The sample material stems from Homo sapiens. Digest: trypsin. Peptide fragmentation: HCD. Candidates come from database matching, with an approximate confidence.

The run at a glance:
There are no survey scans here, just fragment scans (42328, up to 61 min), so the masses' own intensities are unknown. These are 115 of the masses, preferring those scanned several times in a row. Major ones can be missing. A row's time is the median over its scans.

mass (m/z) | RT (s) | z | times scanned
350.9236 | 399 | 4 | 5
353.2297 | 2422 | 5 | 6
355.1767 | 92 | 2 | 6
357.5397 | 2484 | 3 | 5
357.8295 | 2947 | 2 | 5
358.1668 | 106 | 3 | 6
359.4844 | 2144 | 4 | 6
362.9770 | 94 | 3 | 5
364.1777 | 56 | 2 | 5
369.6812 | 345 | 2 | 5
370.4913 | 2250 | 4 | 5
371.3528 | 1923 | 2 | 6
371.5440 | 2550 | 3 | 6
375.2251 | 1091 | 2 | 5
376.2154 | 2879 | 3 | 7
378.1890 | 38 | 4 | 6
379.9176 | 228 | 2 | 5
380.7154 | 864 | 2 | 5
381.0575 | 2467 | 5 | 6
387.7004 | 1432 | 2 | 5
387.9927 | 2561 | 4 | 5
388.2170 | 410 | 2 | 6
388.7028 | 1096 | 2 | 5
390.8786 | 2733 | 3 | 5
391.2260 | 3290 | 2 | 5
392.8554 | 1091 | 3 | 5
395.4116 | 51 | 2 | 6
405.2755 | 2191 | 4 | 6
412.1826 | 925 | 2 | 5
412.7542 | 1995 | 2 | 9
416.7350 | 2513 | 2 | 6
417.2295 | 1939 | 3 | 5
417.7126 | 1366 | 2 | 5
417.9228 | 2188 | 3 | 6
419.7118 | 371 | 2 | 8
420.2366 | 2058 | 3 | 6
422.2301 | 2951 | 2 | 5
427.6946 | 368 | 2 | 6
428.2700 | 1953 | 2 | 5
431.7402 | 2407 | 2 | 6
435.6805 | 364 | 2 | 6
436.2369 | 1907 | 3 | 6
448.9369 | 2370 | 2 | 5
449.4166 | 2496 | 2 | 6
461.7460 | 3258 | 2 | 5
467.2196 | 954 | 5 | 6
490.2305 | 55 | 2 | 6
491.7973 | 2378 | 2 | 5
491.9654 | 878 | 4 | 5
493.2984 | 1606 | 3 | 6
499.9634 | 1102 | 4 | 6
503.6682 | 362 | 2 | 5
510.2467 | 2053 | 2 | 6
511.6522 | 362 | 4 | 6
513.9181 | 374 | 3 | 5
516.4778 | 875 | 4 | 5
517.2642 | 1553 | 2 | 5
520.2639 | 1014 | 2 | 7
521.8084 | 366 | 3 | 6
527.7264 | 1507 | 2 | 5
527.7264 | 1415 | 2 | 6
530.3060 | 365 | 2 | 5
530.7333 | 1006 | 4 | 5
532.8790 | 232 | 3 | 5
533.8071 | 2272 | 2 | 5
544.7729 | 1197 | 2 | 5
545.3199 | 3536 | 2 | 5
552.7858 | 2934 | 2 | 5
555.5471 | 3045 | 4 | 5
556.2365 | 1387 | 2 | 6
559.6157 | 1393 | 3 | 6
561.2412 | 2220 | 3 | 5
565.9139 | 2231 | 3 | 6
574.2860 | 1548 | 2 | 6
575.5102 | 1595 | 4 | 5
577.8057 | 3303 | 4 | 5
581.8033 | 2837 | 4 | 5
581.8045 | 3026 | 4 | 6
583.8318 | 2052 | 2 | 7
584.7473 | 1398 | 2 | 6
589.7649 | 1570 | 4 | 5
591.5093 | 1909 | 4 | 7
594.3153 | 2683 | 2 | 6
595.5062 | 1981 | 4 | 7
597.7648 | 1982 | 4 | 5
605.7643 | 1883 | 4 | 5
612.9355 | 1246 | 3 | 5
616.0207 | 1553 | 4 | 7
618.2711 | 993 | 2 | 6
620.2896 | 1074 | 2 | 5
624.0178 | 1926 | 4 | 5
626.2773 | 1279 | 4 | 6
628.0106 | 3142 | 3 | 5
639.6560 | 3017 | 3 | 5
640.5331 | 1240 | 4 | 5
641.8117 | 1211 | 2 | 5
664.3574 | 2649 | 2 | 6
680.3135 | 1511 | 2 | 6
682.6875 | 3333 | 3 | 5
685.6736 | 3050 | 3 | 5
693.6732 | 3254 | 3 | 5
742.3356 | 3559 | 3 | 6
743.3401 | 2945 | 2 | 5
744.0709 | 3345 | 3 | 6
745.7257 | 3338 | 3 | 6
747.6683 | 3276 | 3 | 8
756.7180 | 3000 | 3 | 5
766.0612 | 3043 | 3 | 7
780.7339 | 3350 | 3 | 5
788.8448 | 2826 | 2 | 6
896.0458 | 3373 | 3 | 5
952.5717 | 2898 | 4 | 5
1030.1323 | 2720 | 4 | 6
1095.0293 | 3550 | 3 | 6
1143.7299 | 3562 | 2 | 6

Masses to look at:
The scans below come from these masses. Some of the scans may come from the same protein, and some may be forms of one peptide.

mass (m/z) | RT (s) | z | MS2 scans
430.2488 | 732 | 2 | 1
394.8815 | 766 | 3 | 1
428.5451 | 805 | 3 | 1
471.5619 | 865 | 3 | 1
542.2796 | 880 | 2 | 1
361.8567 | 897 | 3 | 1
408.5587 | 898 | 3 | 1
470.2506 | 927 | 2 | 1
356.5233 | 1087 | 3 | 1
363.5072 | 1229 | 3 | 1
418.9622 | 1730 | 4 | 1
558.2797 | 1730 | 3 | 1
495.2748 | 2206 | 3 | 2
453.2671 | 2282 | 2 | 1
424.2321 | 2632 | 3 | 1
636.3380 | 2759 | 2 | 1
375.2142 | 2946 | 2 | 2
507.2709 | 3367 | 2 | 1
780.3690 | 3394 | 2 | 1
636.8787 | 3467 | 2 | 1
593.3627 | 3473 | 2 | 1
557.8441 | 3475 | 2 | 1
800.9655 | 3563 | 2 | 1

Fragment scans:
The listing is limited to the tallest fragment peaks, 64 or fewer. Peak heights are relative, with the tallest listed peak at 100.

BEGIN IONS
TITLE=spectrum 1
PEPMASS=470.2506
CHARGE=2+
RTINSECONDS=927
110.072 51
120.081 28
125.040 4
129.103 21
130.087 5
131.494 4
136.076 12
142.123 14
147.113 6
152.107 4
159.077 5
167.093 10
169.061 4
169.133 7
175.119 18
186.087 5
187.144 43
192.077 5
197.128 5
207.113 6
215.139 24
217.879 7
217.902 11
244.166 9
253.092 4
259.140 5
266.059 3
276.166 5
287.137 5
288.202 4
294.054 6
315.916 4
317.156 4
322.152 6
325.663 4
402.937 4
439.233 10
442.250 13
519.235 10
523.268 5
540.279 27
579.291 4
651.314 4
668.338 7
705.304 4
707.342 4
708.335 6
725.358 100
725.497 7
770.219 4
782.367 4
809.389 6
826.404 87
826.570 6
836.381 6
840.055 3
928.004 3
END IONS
Candidates, best first:
  ITGQTYTR, near certain
Source protein: Adenylosuccinate lyase (ADSL, P30566)
Annotated peaks: 136.076 -> imm(Y), 159.077 -> internal-TG, 175.119 -> y1, 186.087 -> internal-GQ, 187.144 -> a2, 197.128 -> b2-H2O, 215.139 -> b2, 244.166 -> a3, 259.140 -> y2-NH3, 276.166 -> y2, 287.137 -> internal-TGQ, 325.663 -> y5-H2O^2+, 439.233 -> y3, 540.279 -> y4, 651.314 -> y5-NH3, 668.338 -> y5, 707.342 -> y6-H2O, 708.335 -> y6-NH3, 725.358 -> y6, 826.404 -> y7

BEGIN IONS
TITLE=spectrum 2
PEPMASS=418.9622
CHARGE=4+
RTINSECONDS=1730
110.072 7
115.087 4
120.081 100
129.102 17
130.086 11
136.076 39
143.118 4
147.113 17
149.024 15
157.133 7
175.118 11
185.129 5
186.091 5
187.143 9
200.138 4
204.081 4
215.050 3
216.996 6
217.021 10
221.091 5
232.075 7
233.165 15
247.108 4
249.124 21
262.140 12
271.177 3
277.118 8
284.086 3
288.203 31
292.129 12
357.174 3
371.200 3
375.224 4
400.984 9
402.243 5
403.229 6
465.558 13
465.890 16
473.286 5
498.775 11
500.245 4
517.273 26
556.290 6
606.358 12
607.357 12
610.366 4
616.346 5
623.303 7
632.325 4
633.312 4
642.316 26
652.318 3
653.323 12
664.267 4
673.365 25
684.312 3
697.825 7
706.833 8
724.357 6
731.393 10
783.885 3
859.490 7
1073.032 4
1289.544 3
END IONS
Candidates, best first:
  LFEGDDHKVEQLDK, near certain
Source protein: Adenylosuccinate lyase (ADSL, P30566)
Annotated peaks: 110.072 -> imm(H), 120.081 -> imm(F), 129.102 -> y1-H2O, 130.086 -> y1-NH3, 147.113 -> y1, 233.165 -> a2, 262.140 -> y2, 371.200 -> y9^3+, 375.224 -> y3, 498.775 -> y8^2+, 556.290 -> y9^2+, 632.325 -> y5, 633.312 -> y11-H2O^2+, 642.316 -> y11^2+, 697.825 -> b12-NH3^2+, 706.833 -> y12^2+, 731.393 -> y6, 859.490 -> y7

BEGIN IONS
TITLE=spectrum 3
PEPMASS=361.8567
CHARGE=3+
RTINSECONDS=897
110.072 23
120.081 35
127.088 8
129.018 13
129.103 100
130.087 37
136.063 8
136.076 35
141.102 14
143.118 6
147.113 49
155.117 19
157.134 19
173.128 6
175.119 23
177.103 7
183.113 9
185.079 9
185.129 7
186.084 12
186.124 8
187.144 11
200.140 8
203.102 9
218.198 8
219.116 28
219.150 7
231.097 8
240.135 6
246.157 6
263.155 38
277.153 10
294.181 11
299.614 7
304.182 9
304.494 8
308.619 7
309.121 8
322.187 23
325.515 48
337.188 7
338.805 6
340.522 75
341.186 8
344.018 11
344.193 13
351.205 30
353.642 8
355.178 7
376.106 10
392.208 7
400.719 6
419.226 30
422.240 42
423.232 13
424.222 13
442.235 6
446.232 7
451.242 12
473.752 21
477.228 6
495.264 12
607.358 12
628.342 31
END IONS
Candidates, best first:
  M(ox)VTEK(cam)AGFK, likely
Source protein: Adenylosuccinate lyase (ADSL, P30566), if the peptide is right
Annotated peaks: 120.081 -> imm(F), 129.103 -> y1-H2O, 130.087 -> y1-NH3, 147.113 -> y1, 183.113 -> b2-CH4SO, 219.116 -> a2, 277.153 -> y2-NH3, 294.181 -> y2, 304.182 -> y5^2+, 340.522 -> p-CH4SO^3+, 351.205 -> y3, 419.226 -> y7^2+, 422.240 -> y4, 607.358 -> y5

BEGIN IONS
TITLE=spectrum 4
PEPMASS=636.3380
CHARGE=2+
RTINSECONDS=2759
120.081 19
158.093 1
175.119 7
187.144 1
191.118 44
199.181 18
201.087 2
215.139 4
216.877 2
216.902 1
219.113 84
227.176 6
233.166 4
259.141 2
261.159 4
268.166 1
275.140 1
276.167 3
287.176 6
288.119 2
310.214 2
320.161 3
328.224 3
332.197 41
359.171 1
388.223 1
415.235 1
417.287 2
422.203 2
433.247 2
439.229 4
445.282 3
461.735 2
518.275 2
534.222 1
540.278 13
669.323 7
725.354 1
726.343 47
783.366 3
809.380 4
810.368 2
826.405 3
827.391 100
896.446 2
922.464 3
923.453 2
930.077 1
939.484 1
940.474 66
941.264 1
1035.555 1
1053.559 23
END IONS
Relative to scan 1, this peptide measures about 332.17 Da heavier. Shared peaks include that scan's y1, y2, y3 and y4.
Candidates, best first:
  AFIITGQ(deam)TYTR, near certain
Source protein: Adenylosuccinate lyase (ADSL, P30566)
Annotated peaks: 120.081 -> imm(F), 158.093 -> y1-NH3, 175.119 -> y1, 187.144 -> internal-IT-CO, 191.118 -> a2, 199.181 -> internal-II-CO, 215.139 -> internal-IT, 219.113 -> b2, 227.176 -> internal-II, 233.166 -> internal-FI-CO, 259.141 -> y2-NH3, 261.159 -> internal-FI, 276.167 -> y2, 288.119 -> internal-TGQ(deam), 310.214 -> internal-IIT-H2O, 328.224 -> internal-IIT, 332.197 -> b3, 417.287 -> a4, 422.203 -> y3-NH3, 439.229 -> y3, 445.282 -> b4, 461.735 -> y8-H2O^2+, 518.275 -> y9-H2O^2+, 540.278 -> y4, 669.323 -> y5, 726.343 -> y6, 809.380 -> y7-H2O, 810.368 -> y7-NH3, 827.391 -> y7, 922.464 -> y8-H2O, 923.453 -> y8-NH3, 940.474 -> y8, 1035.555 -> y9-H2O, 1053.559 -> y9

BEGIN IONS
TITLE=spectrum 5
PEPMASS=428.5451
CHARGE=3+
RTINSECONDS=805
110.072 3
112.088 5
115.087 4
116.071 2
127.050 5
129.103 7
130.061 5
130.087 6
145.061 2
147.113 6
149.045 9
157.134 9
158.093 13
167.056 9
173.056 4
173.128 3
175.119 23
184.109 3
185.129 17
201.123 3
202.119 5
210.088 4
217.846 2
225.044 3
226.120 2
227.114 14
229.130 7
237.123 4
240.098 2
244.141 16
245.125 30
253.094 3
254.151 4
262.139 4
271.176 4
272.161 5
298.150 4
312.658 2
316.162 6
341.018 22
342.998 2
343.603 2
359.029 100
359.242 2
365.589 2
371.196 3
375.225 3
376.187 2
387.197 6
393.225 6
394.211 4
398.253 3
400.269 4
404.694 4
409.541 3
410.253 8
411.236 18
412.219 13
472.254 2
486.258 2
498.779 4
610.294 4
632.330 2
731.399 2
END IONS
Against scan 2, the neutral mass is about 389.21 Da lighter. Shared peaks include that scan's y1, y2, y3, y5, y6, y8^2+ and y9^3+.
Candidates, best first:
  GDDHKVEQLDK, very likely
Source protein: Adenylosuccinate lyase (ADSL, P30566)
Annotated peaks: 110.072 -> imm(H), 129.103 -> y1-H2O, 130.087 -> y1-NH3, 145.061 -> a2, 147.113 -> y1, 173.056 -> b2, 262.139 -> y2, 371.196 -> y9^3+, 375.225 -> y3, 409.541 -> y10^3+, 486.258 -> y4-NH3, 498.779 -> y8^2+, 632.330 -> y5, 731.399 -> y6

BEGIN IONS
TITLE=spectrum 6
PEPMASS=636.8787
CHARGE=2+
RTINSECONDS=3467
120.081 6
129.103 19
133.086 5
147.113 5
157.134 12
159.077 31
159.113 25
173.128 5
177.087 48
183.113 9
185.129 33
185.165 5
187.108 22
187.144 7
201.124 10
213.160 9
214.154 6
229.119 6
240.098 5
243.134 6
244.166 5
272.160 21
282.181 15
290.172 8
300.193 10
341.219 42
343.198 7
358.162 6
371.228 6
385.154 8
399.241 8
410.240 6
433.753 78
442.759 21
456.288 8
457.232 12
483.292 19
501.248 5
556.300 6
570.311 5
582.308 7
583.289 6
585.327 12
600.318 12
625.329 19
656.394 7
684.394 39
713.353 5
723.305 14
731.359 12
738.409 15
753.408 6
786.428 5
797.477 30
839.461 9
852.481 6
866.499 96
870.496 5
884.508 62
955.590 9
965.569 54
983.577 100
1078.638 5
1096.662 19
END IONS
Candidates, best first:
  KVDIEVLSVLAS, near certain
Source protein: Adenylosuccinate lyase (ADSL, P30566)
Annotated peaks: 157.134 -> internal-LA-CO, 159.077 -> y2-H2O, 159.113 -> internal-SV-CO, 173.128 -> internal-LS-CO, 177.087 -> y2, 183.113 -> internal-LS-H2O, 185.129 -> internal-LA, 185.165 -> internal-VL-CO, 187.108 -> internal-SV, 201.124 -> internal-LS, 213.160 -> internal-VL, 229.119 -> internal-DI, 243.134 -> internal-IE, 272.160 -> y3-H2O, 282.181 -> internal-VLS-H2O, 290.172 -> y3, 300.193 -> internal-VLS, 343.198 -> b3, 358.162 -> internal-DIE, 371.228 -> y4-H2O, 399.241 -> b7^2+, 433.753 -> b8-H2O^2+, 442.759 -> b8^2+, 457.232 -> internal-VDIE, 483.292 -> b9-H2O^2+, 585.327 -> b5, 656.394 -> a6, 684.394 -> b6, 797.477 -> b7, 866.499 -> b8-H2O, 884.508 -> b8, 955.590 -> a9, 965.569 -> b9-H2O, 983.577 -> b9, 1096.662 -> b10

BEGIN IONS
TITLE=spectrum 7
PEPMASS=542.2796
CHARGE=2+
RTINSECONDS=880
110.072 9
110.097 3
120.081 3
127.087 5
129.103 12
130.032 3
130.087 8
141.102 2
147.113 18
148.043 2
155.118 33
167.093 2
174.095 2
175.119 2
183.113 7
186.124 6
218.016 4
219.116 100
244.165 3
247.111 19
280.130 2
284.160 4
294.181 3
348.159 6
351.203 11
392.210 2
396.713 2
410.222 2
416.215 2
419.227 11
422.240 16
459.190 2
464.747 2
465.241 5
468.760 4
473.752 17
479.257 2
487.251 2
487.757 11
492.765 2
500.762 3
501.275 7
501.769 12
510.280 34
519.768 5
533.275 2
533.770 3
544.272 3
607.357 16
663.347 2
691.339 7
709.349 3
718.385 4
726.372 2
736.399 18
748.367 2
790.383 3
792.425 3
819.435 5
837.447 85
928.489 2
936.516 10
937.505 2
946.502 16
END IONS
Candidates, best first:
  M(ox)VTEK(cam)AGFK, likely
Source protein: Adenylosuccinate lyase (ADSL, P30566), if the peptide is right
Annotated peaks: 120.081 -> imm(F), 129.103 -> y1-H2O, 130.087 -> y1-NH3, 147.113 -> y1, 183.113 -> b2-CH4SO, 219.116 -> a2, 247.111 -> b2, 284.160 -> b3-CH4SO, 294.181 -> y2, 348.159 -> b3, 351.203 -> y3, 410.222 -> y7-H2O^2+, 416.215 -> internal-TEK(cam), 419.227 -> y7^2+, 422.240 -> y4, 459.190 -> b4-H2O, 468.760 -> y8^2+, 487.251 -> internal-TEK(cam)A, 510.280 -> p-CH4SO^2+, 533.275 -> p-H2O^2+, 533.770 -> p-NH3^2+, 607.357 -> y5, 718.385 -> y6-H2O, 736.399 -> y6, 790.383 -> b7, 819.435 -> y7-H2O, 837.447 -> y7, 936.516 -> y8

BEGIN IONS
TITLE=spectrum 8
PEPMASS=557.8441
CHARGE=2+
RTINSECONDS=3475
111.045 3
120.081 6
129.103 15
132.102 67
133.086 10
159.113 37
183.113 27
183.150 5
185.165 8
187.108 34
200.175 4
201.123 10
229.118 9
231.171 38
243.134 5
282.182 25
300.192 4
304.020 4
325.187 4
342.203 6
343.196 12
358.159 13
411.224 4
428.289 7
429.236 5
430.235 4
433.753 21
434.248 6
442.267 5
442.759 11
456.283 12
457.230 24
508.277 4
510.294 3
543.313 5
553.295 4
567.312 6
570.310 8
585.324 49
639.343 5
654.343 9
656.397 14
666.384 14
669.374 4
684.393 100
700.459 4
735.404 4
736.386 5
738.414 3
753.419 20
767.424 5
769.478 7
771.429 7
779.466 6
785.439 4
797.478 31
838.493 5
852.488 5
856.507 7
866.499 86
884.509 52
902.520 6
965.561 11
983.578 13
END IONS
Against scan 6, the neutral mass is about 158.07 Da lighter. The peaks in common include scan 6's b3, b5, b6, b7, b8, b8^2+ and b9. Moved by the same mass: scan 6's y3 to 132.102 (y1 here).
Candidates, best first:
  KVDIEVLSVL, near certain
Source protein: Adenylosuccinate lyase (ADSL, P30566)
Annotated peaks: 132.102 -> y1, 159.113 -> internal-SV-CO, 183.113 -> internal-LS-H2O, 187.108 -> internal-SV, 200.175 -> a2, 201.123 -> internal-LS, 229.118 -> internal-DI, 231.171 -> y2, 243.134 -> internal-IE, 300.192 -> y3-H2O, 325.187 -> b3-H2O, 342.203 -> internal-IEV, 343.196 -> b3, 358.159 -> internal-DIE, 428.289 -> a4, 429.236 -> internal-EVLS, 433.753 -> b8-H2O^2+, 434.248 -> b8-NH3^2+, 442.759 -> b8^2+, 456.283 -> b4, 457.230 -> internal-VDIE, 567.312 -> b5-H2O, 585.324 -> b5, 656.397 -> a6, 666.384 -> b6-H2O, 684.393 -> b6, 769.478 -> a7, 779.466 -> b7-H2O, 797.478 -> b7, 866.499 -> b8-H2O, 884.509 -> b8, 965.561 -> b9-H2O, 983.578 -> b9

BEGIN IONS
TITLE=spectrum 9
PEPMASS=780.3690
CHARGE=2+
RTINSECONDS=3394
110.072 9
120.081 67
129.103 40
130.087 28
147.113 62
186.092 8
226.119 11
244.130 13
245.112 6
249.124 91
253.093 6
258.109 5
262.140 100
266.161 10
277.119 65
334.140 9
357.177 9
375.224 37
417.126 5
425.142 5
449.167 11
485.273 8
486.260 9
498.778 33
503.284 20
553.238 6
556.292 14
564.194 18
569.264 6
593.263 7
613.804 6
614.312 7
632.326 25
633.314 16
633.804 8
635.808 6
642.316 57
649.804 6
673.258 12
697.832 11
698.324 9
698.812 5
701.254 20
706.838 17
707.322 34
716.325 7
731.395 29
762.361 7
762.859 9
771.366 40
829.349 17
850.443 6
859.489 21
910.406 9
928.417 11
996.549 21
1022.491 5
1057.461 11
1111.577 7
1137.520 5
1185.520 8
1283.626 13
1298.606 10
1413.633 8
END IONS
Compared with scan 2, this peptide measures about 113.10 Da lighter. Recurring here: scan 2's y3, y5, y6, y7, y8^2+, y9^2+, y11^2+ and y12^2+.
Candidates, best first:
  FEGDDHKVEQLDK, near certain
Source protein: Adenylosuccinate lyase (ADSL, P30566)
Annotated peaks: 110.072 -> imm(H), 120.081 -> imm(F), 129.103 -> y1-H2O, 130.087 -> y1-NH3, 147.113 -> y1, 244.130 -> y2-H2O, 245.112 -> y2-NH3, 249.124 -> a2, 253.093 -> internal-DH, 258.109 -> internal-EQ, 262.140 -> y2, 266.161 -> internal-HK, 277.119 -> b2, 334.140 -> b3, 357.177 -> internal-VEQ, 375.224 -> y3, 417.126 -> internal-EGDD, 425.142 -> internal-GDDH, 449.167 -> b4, 485.273 -> y4-H2O, 486.260 -> y4-NH3, 498.778 -> y8^2+, 503.284 -> y4, 556.292 -> y9^2+, 564.194 -> b5, 593.263 -> b10^2+, 613.804 -> y10^2+, 614.312 -> y5-H2O, 632.326 -> y5, 633.314 -> y11-H2O^2+, 633.804 -> y11-NH3^2+, 642.316 -> y11^2+, 649.804 -> b11^2+, 673.258 -> a6, 697.832 -> y12-H2O^2+, 698.812 -> b12-NH3^2+, 701.254 -> b6, 706.838 -> y12^2+, 707.322 -> b12^2+, 731.395 -> y6, 771.366 -> p-H2O^2+, 829.349 -> b7, 859.489 -> y7, 910.406 -> b8-H2O, 928.417 -> b8, 996.549 -> y8, 1057.461 -> b9, 1111.577 -> y9, 1185.520 -> b10, 1283.626 -> y11, 1298.606 -> b11, 1413.633 -> b12

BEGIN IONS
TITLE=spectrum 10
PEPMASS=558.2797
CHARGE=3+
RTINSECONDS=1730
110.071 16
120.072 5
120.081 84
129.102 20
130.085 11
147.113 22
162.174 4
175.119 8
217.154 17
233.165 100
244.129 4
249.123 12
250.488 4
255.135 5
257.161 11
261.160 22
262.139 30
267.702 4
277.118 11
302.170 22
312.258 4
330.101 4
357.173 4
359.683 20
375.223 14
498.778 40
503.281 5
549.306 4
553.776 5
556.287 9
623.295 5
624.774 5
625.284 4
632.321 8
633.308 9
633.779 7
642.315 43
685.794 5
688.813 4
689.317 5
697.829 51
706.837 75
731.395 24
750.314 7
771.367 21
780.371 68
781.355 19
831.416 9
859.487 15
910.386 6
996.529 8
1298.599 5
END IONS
Same neutral mass as scan 2, in a different charge state and at about the same time. The peaks in common include scan 2's y3, y5, y6, y7, y8^2+, y9^2+, y11^2+ and y12^2+.
Candidates, best first:
  LFEGDDHKVEQLDK, near certain
Source protein: Adenylosuccinate lyase (ADSL, P30566)
Annotated peaks: 110.071 -> imm(H), 120.081 -> imm(F), 129.102 -> y1-H2O, 130.085 -> y1-NH3, 147.113 -> y1, 233.165 -> a2, 244.129 -> y2-H2O, 249.123 -> internal-FE-CO, 261.160 -> b2, 262.139 -> y2, 277.118 -> internal-FE, 375.223 -> y3, 498.778 -> y8^2+, 503.281 -> y4, 556.287 -> y9^2+, 632.321 -> y5, 633.308 -> y11-H2O^2+, 642.315 -> y11^2+, 697.829 -> b12-NH3^2+, 706.837 -> y12^2+, 731.395 -> y6, 771.367 -> y13-H2O^2+, 780.371 -> y13^2+, 859.487 -> y7, 1298.599 -> b11

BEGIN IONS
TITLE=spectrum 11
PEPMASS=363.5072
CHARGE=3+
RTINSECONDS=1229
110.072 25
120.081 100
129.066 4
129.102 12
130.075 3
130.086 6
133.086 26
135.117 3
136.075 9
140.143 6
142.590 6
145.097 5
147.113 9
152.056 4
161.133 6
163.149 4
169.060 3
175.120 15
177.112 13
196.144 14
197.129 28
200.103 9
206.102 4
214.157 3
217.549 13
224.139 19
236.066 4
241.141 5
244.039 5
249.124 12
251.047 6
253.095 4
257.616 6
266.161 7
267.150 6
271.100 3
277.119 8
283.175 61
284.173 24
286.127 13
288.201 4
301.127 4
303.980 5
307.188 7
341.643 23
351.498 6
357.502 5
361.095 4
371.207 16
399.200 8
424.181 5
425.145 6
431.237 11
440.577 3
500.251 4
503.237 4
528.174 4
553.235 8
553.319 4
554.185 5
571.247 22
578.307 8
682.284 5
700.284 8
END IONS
Candidates, best first:
  QLFEGDDHK, near certain
Source protein: Adenylosuccinate lyase (ADSL, P30566)
Annotated peaks: 110.072 -> imm(H), 120.081 -> imm(F), 129.102 -> y1-H2O, 130.086 -> y1-NH3, 142.590 -> y2^2+, 147.113 -> y1, 200.103 -> y3^2+, 214.157 -> a2, 224.139 -> b2-H2O, 253.095 -> internal-DH, 257.616 -> y4^2+, 266.161 -> y2-H2O, 277.119 -> y5-H2O^2+, 284.173 -> y2, 286.127 -> y5^2+, 341.643 -> y6-H2O^2+, 357.502 -> p-H2O^3+, 371.207 -> b3-H2O, 399.200 -> y3, 424.181 -> y7^2+, 500.251 -> b4-H2O, 553.235 -> y5-H2O, 571.247 -> y5, 682.284 -> y6-H2O, 700.284 -> y6

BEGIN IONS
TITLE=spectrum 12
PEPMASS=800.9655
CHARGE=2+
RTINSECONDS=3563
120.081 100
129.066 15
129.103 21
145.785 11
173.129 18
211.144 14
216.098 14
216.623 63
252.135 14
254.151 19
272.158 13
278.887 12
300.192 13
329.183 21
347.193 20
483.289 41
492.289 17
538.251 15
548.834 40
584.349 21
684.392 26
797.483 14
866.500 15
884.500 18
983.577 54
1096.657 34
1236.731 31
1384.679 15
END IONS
Relative to scan 6, the neutral mass is about 328.17 Da heavier. Recurring here: that scan's b6, b7, b8, b9 and b10.
Candidates, best first:
  KVDIEVLSVLASLGAS, very likely
Source protein: Adenylosuccinate lyase (ADSL, P30566)
Annotated peaks: 129.066 -> internal-GA, 211.144 -> b2-NH3, 216.098 -> y3-H2O, 254.151 -> internal-LAS-H2O, 272.158 -> internal-LAS, 300.192 -> internal-VLS, 329.183 -> y4-H2O, 347.193 -> y4, 483.289 -> b9-H2O^2+, 492.289 -> b9^2+, 548.834 -> b10^2+, 584.349 -> b11^2+, 684.392 -> b6, 797.483 -> b7, 866.500 -> b8-H2O, 884.500 -> b8, 983.577 -> b9, 1096.657 -> b10, 1236.731 -> b12-H2O

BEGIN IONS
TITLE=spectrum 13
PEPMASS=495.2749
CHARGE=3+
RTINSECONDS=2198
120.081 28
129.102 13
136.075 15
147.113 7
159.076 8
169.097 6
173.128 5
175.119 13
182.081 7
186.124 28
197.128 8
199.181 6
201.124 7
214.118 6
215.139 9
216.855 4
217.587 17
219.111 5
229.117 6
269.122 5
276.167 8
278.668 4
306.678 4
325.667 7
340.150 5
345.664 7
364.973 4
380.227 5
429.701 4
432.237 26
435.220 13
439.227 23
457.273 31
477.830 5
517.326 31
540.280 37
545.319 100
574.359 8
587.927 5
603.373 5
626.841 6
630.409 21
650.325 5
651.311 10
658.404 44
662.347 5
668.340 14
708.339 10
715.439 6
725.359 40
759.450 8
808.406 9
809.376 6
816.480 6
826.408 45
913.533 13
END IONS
Relative to scan 1, this peptide measures about 544.32 Da heavier. Shared peaks include scan 1's y1, y2, y3, y4, y5, y6 and y7. Shifted by that mass: scan 1's b2 to 759.450 (b6 here).
Candidates, best first:
  (cam)-RAFIITGQTYTR, likely
Source protein: Adenylosuccinate lyase (ADSL, P30566), if the peptide is right
Annotated peaks: 120.081 -> imm(F), 136.075 -> imm(Y), 159.076 -> internal-TG, 175.119 -> y1, 197.128 -> internal-IT-H2O, 215.139 -> internal-IT, 219.111 -> internal-AF, 276.167 -> y2, 325.667 -> y5-H2O^2+, 380.227 -> b6^2+, 432.237 -> b3, 439.227 -> y3, 517.326 -> a4, 540.280 -> y4, 545.319 -> b4, 626.841 -> y11-H2O^2+, 630.409 -> a5, 650.325 -> y5-H2O, 651.311 -> y5-NH3, 658.404 -> b5, 668.340 -> y5, 708.339 -> y6-NH3, 725.359 -> y6, 759.450 -> b6, 809.376 -> y7-NH3, 816.480 -> b7, 826.408 -> y7

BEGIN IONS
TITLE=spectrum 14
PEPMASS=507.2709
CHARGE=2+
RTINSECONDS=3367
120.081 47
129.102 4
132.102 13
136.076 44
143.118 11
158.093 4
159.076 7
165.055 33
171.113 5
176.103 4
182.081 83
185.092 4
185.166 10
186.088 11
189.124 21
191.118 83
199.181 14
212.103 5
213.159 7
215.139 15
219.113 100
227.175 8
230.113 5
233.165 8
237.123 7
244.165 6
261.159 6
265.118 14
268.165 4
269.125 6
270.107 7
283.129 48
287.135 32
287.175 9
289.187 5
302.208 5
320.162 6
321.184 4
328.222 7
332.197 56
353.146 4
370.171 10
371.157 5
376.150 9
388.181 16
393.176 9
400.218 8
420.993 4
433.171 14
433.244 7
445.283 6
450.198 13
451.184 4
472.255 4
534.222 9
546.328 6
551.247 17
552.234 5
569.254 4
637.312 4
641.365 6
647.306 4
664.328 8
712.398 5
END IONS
Compared with scan 4, this peptide measures about 258.13 Da lighter. Recurring here: scan 4's b2, b3 and b4. Shifted by that mass: that scan's y7 to 569.254 (y5 here).
Candidates, best first:
  AFIITGQTY, near certain
Source protein: Adenylosuccinate lyase (ADSL, P30566)
Annotated peaks: 120.081 -> imm(F), 136.076 -> imm(Y), 158.093 -> internal-GQ-CO, 159.076 -> internal-TG, 182.081 -> y1, 186.088 -> internal-GQ, 191.118 -> a2, 199.181 -> internal-II-CO, 212.103 -> internal-QT-H2O, 215.139 -> internal-IT, 219.113 -> b2, 227.175 -> internal-II, 230.113 -> internal-QT, 233.165 -> internal-FI-CO, 261.159 -> internal-FI, 265.118 -> y2-H2O, 269.125 -> internal-TGQ-H2O, 283.129 -> y2, 287.135 -> internal-TGQ, 328.222 -> internal-IIT, 332.197 -> b3, 388.181 -> internal-TGQT, 393.176 -> y3-H2O, 400.218 -> internal-ITGQ, 445.283 -> b4, 450.198 -> y4-H2O, 451.184 -> y4-NH3, 546.328 -> b5, 551.247 -> y5-H2O, 552.234 -> y5-NH3, 569.254 -> y5, 664.328 -> y6-H2O

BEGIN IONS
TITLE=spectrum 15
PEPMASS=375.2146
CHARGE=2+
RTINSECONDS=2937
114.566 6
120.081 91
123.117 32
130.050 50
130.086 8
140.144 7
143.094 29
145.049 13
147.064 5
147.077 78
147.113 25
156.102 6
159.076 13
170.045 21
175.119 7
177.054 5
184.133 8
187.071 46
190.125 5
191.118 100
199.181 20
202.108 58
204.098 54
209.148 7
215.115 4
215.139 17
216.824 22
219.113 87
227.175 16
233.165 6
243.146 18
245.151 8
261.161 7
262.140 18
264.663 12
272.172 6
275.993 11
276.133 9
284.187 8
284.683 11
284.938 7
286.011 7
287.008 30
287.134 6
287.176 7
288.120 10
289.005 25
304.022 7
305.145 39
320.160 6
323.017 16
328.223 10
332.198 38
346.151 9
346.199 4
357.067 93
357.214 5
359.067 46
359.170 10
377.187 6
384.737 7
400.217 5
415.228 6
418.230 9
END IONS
Against scan 14, this peptide measures about 264.11 Da lighter. Recurring here: scan 14's b2 and b3. Shifted by that mass: that scan's y5 to 305.145 (y3 here).
Candidates, best first:
  AFIITGQ, very likely
Source protein: Adenylosuccinate lyase (ADSL, P30566)
Annotated peaks: 120.081 -> imm(F), 130.050 -> y1-NH3, 147.077 -> y1, 159.076 -> internal-TG, 187.071 -> y2-NH3, 191.118 -> a2, 199.181 -> internal-II-CO, 204.098 -> y2, 215.139 -> internal-IT, 219.113 -> b2, 227.175 -> internal-II, 233.165 -> internal-FI-CO, 261.161 -> internal-FI, 287.134 -> y3-H2O, 288.120 -> y3-NH3, 305.145 -> y3, 328.223 -> internal-IIT, 332.198 -> b3, 400.217 -> y4-H2O, 418.230 -> y4

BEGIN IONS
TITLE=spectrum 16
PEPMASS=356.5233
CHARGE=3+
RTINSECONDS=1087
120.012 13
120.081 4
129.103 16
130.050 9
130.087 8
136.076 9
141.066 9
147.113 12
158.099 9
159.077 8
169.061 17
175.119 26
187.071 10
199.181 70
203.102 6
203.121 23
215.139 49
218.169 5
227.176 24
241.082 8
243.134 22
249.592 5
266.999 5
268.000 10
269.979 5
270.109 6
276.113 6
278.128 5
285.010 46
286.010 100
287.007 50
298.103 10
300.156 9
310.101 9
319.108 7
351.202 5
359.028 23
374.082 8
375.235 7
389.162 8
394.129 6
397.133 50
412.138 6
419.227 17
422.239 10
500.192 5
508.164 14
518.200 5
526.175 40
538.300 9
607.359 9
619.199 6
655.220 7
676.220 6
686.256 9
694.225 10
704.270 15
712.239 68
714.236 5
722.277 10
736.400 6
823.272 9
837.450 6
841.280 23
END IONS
Candidates, best first:
  MVTEK(cam)AGFK, toss-up
Source protein: Adenylosuccinate lyase (ADSL, P30566), if the peptide is right
Annotated peaks: 120.081 -> imm(F), 129.103 -> y1-H2O, 130.087 -> y1-NH3, 147.113 -> y1, 203.121 -> a2, 351.202 -> y3, 419.227 -> y7^2+, 422.239 -> y4, 607.359 -> y5, 736.400 -> y6, 837.450 -> y7

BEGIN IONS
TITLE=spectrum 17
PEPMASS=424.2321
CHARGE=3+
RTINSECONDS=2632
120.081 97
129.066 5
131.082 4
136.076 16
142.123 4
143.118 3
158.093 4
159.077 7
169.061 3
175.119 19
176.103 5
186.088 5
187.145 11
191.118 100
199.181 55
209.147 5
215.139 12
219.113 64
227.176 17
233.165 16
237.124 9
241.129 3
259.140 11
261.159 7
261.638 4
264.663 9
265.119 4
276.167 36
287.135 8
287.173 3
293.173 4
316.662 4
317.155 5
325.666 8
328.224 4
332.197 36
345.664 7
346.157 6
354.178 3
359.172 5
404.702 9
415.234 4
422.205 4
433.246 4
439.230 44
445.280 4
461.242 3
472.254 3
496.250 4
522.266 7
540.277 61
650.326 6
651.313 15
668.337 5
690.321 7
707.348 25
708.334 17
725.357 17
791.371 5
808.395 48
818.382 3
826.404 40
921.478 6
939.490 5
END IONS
Relative to scan 4, the neutral mass is about 0.99 Da lighter. Recurring here: that scan's b2, b3, b4, y1, y2, y3 and y4. Moved by the same mass: scan 4's y5 to 668.337, y6 to 725.357, y7 to 826.404, y8 to 939.490.
Candidates, best first:
  AFIITGQTYTR, near certain
Source protein: Adenylosuccinate lyase (ADSL, P30566)
Annotated peaks: 120.081 -> imm(F), 131.082 -> internal-TG-CO, 136.076 -> imm(Y), 158.093 -> y1-NH3, 159.077 -> internal-TG, 175.119 -> y1, 186.088 -> internal-GQ, 187.145 -> internal-IT-CO, 191.118 -> a2, 199.181 -> internal-II-CO, 215.139 -> internal-IT, 219.113 -> b2, 227.176 -> internal-II, 233.165 -> internal-FI-CO, 237.124 -> internal-TY-CO, 259.140 -> y2-NH3, 261.159 -> internal-FI, 261.638 -> y4-H2O^2+, 265.119 -> internal-TY, 276.167 -> y2, 287.135 -> internal-TGQ, 325.666 -> y5-H2O^2+, 328.224 -> internal-IIT, 332.197 -> b3, 354.178 -> y6-H2O^2+, 404.702 -> y7-H2O^2+, 422.205 -> y3-NH3, 439.230 -> y3, 445.280 -> b4, 461.242 -> y8-H2O^2+, 522.266 -> y4-H2O, 540.277 -> y4, 650.326 -> y5-H2O, 651.313 -> y5-NH3, 668.337 -> y5, 707.348 -> y6-H2O, 708.334 -> y6-NH3, 725.357 -> y6, 808.395 -> y7-H2O, 826.404 -> y7, 921.478 -> y8-H2O, 939.490 -> y8

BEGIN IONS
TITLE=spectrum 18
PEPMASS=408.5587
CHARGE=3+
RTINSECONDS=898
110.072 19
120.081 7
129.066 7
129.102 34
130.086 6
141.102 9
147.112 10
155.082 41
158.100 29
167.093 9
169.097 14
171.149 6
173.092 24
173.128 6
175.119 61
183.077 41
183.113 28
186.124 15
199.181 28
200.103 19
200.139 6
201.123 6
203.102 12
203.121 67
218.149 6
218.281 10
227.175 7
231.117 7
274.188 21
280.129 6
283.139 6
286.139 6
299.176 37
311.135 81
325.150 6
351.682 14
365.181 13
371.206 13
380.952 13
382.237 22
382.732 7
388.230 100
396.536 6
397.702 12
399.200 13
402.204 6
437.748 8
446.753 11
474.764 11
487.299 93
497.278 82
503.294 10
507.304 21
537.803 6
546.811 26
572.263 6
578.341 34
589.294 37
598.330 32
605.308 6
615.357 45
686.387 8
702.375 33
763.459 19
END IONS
Candidates, best first:
  MVTEK(cam)AGFKR, likely
Source protein: Adenylosuccinate lyase (ADSL, P30566), if the peptide is right
Annotated peaks: 120.081 -> imm(F), 175.119 -> y1, 203.121 -> a2, 231.117 -> b2, 382.237 -> y6^2+, 437.748 -> y7-H2O^2+, 446.753 -> y7^2+, 497.278 -> y8^2+, 507.304 -> y4, 537.803 -> y9-H2O^2+, 546.811 -> y9^2+, 578.341 -> y5, 763.459 -> y6

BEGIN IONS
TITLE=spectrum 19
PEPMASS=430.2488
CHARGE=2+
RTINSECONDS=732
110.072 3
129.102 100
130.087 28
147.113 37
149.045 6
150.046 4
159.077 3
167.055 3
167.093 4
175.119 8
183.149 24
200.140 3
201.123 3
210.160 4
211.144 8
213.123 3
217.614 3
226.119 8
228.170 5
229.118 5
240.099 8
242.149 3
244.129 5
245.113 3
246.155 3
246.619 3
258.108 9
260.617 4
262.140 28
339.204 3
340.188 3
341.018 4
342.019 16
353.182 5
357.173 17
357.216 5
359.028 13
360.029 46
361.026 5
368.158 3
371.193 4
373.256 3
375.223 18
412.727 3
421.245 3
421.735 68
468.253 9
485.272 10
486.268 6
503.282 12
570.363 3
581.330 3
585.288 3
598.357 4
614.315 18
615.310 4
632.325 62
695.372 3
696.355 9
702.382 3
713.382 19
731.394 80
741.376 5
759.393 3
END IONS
Relative to scan 5, the neutral mass is about 424.13 Da lighter. Shared peaks include scan 5's y1, y2, y3, y5 and y6.
Candidates, best first:
  KVEQLDK, near certain
Source protein: Adenylosuccinate lyase (ADSL, P30566)
Annotated peaks: 129.102 -> y1-H2O, 130.087 -> y1-NH3, 147.113 -> y1, 201.123 -> internal-VE-CO, 210.160 -> b2-H2O, 211.144 -> b2-NH3, 228.170 -> b2, 229.118 -> internal-VE, 240.099 -> internal-EQ-H2O, 242.149 -> internal-QL, 244.129 -> y2-H2O, 245.113 -> y2-NH3, 258.108 -> internal-EQ, 262.140 -> y2, 339.204 -> b3-H2O, 340.188 -> b3-NH3, 353.182 -> internal-EQL-H2O, 357.216 -> b3, 371.193 -> internal-EQL, 375.223 -> y3, 421.245 -> p-H2O^2+, 421.735 -> p-NH3^2+, 485.272 -> b4, 503.282 -> y4, 570.363 -> a5, 581.330 -> b5-NH3, 598.357 -> b5, 614.315 -> y5-H2O, 632.325 -> y5, 695.372 -> b6-H2O, 696.355 -> b6-NH3, 713.382 -> b6, 731.394 -> y6

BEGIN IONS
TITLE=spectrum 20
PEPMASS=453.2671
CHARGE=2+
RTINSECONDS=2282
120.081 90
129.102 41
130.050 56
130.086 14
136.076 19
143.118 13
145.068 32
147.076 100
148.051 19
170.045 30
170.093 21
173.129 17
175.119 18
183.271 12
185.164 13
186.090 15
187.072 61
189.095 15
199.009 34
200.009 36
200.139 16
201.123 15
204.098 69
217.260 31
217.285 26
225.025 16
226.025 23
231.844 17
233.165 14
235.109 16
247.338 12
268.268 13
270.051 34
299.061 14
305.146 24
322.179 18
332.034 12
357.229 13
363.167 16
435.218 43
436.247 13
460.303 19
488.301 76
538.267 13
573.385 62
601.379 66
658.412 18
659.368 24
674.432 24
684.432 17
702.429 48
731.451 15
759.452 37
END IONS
Compared with scan 15, this peptide measures about 156.11 Da heavier. The peaks in common include that scan's y1, y2 and y3. Moved by the same mass: that scan's b3 to 488.301 (b4 here).
Candidates, best first:
  RAFIITGQ, very likely
Source protein: Adenylosuccinate lyase (ADSL, P30566)
Annotated peaks: 120.081 -> imm(F), 130.050 -> y1-NH3, 147.076 -> y1, 187.072 -> y2-NH3, 204.098 -> y2, 305.146 -> y3, 460.303 -> a4, 488.301 -> b4, 573.385 -> a5, 601.379 -> b5, 674.432 -> a6, 702.429 -> b6, 759.452 -> b7

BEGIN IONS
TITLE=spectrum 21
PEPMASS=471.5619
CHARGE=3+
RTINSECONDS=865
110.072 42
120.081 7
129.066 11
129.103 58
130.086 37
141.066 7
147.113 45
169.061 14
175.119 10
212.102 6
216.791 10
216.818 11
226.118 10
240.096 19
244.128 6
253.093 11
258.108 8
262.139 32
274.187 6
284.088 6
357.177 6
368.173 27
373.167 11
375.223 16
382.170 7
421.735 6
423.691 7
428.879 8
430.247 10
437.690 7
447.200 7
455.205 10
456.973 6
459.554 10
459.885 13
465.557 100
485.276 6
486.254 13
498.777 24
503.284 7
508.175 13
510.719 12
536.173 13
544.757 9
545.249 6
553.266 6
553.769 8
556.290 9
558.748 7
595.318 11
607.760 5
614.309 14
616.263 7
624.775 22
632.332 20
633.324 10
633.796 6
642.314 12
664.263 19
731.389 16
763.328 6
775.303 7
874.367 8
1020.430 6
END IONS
Relative to scan 5, the neutral mass is about 129.05 Da heavier. Shared peaks include scan 5's y1, y2, y3, y6 and y8^2+.
Candidates, best first:
  EGDDHKVEQLDK, near certain
Source protein: Adenylosuccinate lyase (ADSL, P30566)
Annotated peaks: 110.072 -> imm(H), 129.103 -> y1-H2O, 130.086 -> y1-NH3, 147.113 -> y1, 169.061 -> b2-H2O, 240.096 -> internal-EQ-H2O, 244.128 -> y2-H2O, 253.093 -> internal-DH, 258.108 -> internal-EQ, 262.139 -> y2, 284.088 -> b3-H2O, 357.177 -> internal-VEQ, 375.223 -> y3, 382.170 -> b7-H2O^2+, 421.735 -> y7-NH3^2+, 430.247 -> y7^2+, 465.557 -> p-H2O^3+, 485.276 -> y4-H2O, 486.254 -> y4-NH3, 498.777 -> y8^2+, 503.284 -> y4, 510.719 -> b9-H2O^2+, 536.173 -> b5-H2O, 556.290 -> y9^2+, 614.309 -> y5-H2O, 624.775 -> b11-H2O^2+, 642.314 -> y11^2+, 664.263 -> b6-H2O, 731.389 -> y6, 1020.430 -> b9-H2O

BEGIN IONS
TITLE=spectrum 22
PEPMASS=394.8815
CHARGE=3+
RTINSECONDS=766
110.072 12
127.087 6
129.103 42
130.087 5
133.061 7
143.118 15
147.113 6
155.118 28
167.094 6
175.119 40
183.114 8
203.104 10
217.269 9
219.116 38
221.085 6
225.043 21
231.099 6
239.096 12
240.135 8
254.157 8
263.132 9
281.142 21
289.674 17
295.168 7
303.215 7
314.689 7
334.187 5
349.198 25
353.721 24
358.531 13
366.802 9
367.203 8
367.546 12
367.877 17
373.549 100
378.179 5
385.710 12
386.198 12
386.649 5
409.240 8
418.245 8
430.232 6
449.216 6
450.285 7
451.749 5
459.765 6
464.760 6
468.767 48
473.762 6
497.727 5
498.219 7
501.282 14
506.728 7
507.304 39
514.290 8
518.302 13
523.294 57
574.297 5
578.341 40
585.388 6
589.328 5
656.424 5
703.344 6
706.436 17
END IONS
Candidates, best first:
  M(ox)VTEKAGFKR, near certain
Source protein: Adenylosuccinate lyase (ADSL, P30566)
Annotated peaks: 175.119 -> y1, 183.114 -> b2-CH4SO, 219.116 -> a2, 254.157 -> y4^2+, 289.674 -> y5^2+, 303.215 -> y2, 353.721 -> y6^2+, 373.549 -> p-CH4SO^3+, 409.240 -> y7-H2O^2+, 418.245 -> y7^2+, 430.232 -> internal-TEKA, 450.285 -> y3, 459.765 -> y8-H2O^2+, 468.767 -> y8^2+, 507.304 -> y4, 518.302 -> y9^2+, 578.341 -> y5, 706.436 -> y6

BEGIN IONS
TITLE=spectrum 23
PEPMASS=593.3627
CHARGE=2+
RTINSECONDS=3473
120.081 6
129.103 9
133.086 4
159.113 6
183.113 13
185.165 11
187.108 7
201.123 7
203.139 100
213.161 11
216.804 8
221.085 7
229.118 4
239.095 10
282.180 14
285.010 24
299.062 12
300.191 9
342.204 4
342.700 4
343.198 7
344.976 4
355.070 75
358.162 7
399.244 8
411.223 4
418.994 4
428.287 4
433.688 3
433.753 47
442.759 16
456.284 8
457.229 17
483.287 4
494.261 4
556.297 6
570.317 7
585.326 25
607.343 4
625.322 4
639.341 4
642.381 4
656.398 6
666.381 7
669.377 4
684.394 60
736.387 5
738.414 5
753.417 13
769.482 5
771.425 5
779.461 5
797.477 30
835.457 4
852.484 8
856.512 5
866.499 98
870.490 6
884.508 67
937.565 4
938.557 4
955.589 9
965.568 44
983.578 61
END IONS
Against scan 8, the neutral mass is about 71.04 Da heavier. Shared peaks include scan 8's b3, b4, b5, b6, b7, b8, b8^2+ and b9. Moved by the same mass: that scan's y1 to 203.139 (y2 here).
Candidates, best first:
  KVDIEVLSVLA, near certain
Source protein: Adenylosuccinate lyase (ADSL, P30566)
Annotated peaks: 159.113 -> internal-SV-CO, 183.113 -> internal-LS-H2O, 185.165 -> internal-VL-CO, 187.108 -> internal-SV, 201.123 -> internal-LS, 203.139 -> y2, 213.161 -> internal-VL, 229.118 -> internal-DI, 282.180 -> internal-VLS-H2O, 300.191 -> internal-VLS, 342.204 -> internal-IEV, 342.700 -> b6^2+, 343.198 -> b3, 358.162 -> internal-DIE, 399.244 -> b7^2+, 428.287 -> a4, 433.753 -> b8-H2O^2+, 442.759 -> b8^2+, 456.284 -> b4, 457.229 -> internal-VDIE, 483.287 -> b9-H2O^2+, 585.326 -> b5, 656.398 -> a6, 666.381 -> b6-H2O, 684.394 -> b6, 769.482 -> a7, 779.461 -> b7-H2O, 797.477 -> b7, 856.512 -> a8, 866.499 -> b8-H2O, 884.508 -> b8, 955.589 -> a9, 965.568 -> b9-H2O, 983.578 -> b9

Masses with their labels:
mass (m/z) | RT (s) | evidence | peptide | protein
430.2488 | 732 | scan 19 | KVEQLDK | ADSL
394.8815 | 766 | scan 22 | M(ox)VTEKAGFKR | ADSL
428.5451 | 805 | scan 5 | GDDHKVEQLDK | ADSL
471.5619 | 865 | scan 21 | EGDDHKVEQLDK | ADSL
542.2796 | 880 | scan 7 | M(ox)VTEK(cam)AGFK (uncertain) | ADSL, if the peptide is right
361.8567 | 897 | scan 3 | M(ox)VTEK(cam)AGFK (uncertain) | ADSL, if the peptide is right
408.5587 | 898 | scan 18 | MVTEK(cam)AGFKR (uncertain) | ADSL, if the peptide is right
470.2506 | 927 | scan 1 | ITGQTYTR | ADSL
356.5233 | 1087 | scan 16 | MVTEK(cam)AGFK (only a guess) | ADSL, if the peptide is right
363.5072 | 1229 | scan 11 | QLFEGDDHK | ADSL
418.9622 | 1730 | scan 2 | LFEGDDHKVEQLDK | ADSL
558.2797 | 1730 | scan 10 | LFEGDDHKVEQLDK | ADSL
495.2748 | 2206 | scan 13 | (cam)-RAFIITGQTYTR (uncertain) | ADSL, if the peptide is right
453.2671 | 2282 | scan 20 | RAFIITGQ | ADSL
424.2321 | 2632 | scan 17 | AFIITGQTYTR | ADSL
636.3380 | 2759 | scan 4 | AFIITGQ(deam)TYTR | ADSL
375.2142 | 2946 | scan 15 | AFIITGQ | ADSL
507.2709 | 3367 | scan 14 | AFIITGQTY | ADSL
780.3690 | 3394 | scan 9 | FEGDDHKVEQLDK | ADSL
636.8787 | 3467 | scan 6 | KVDIEVLSVLAS | ADSL
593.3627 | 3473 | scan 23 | KVDIEVLSVLA | ADSL
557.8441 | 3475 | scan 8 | KVDIEVLSVL | ADSL
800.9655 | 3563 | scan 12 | KVDIEVLSVLASLGAS | ADSL

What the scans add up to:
- Scans 1, 2, 4, 5, 6, 8, 9, 10, 11, 12, 14, 15, 17, 19, 20, 21, 22 and 23: 16 peptides of Adenylosuccinate lyase (ADSL, P30566). These scans cover residues 210-261 of its 484 residues. Scans 3, 7, 13, 16 and 18 may belong here too.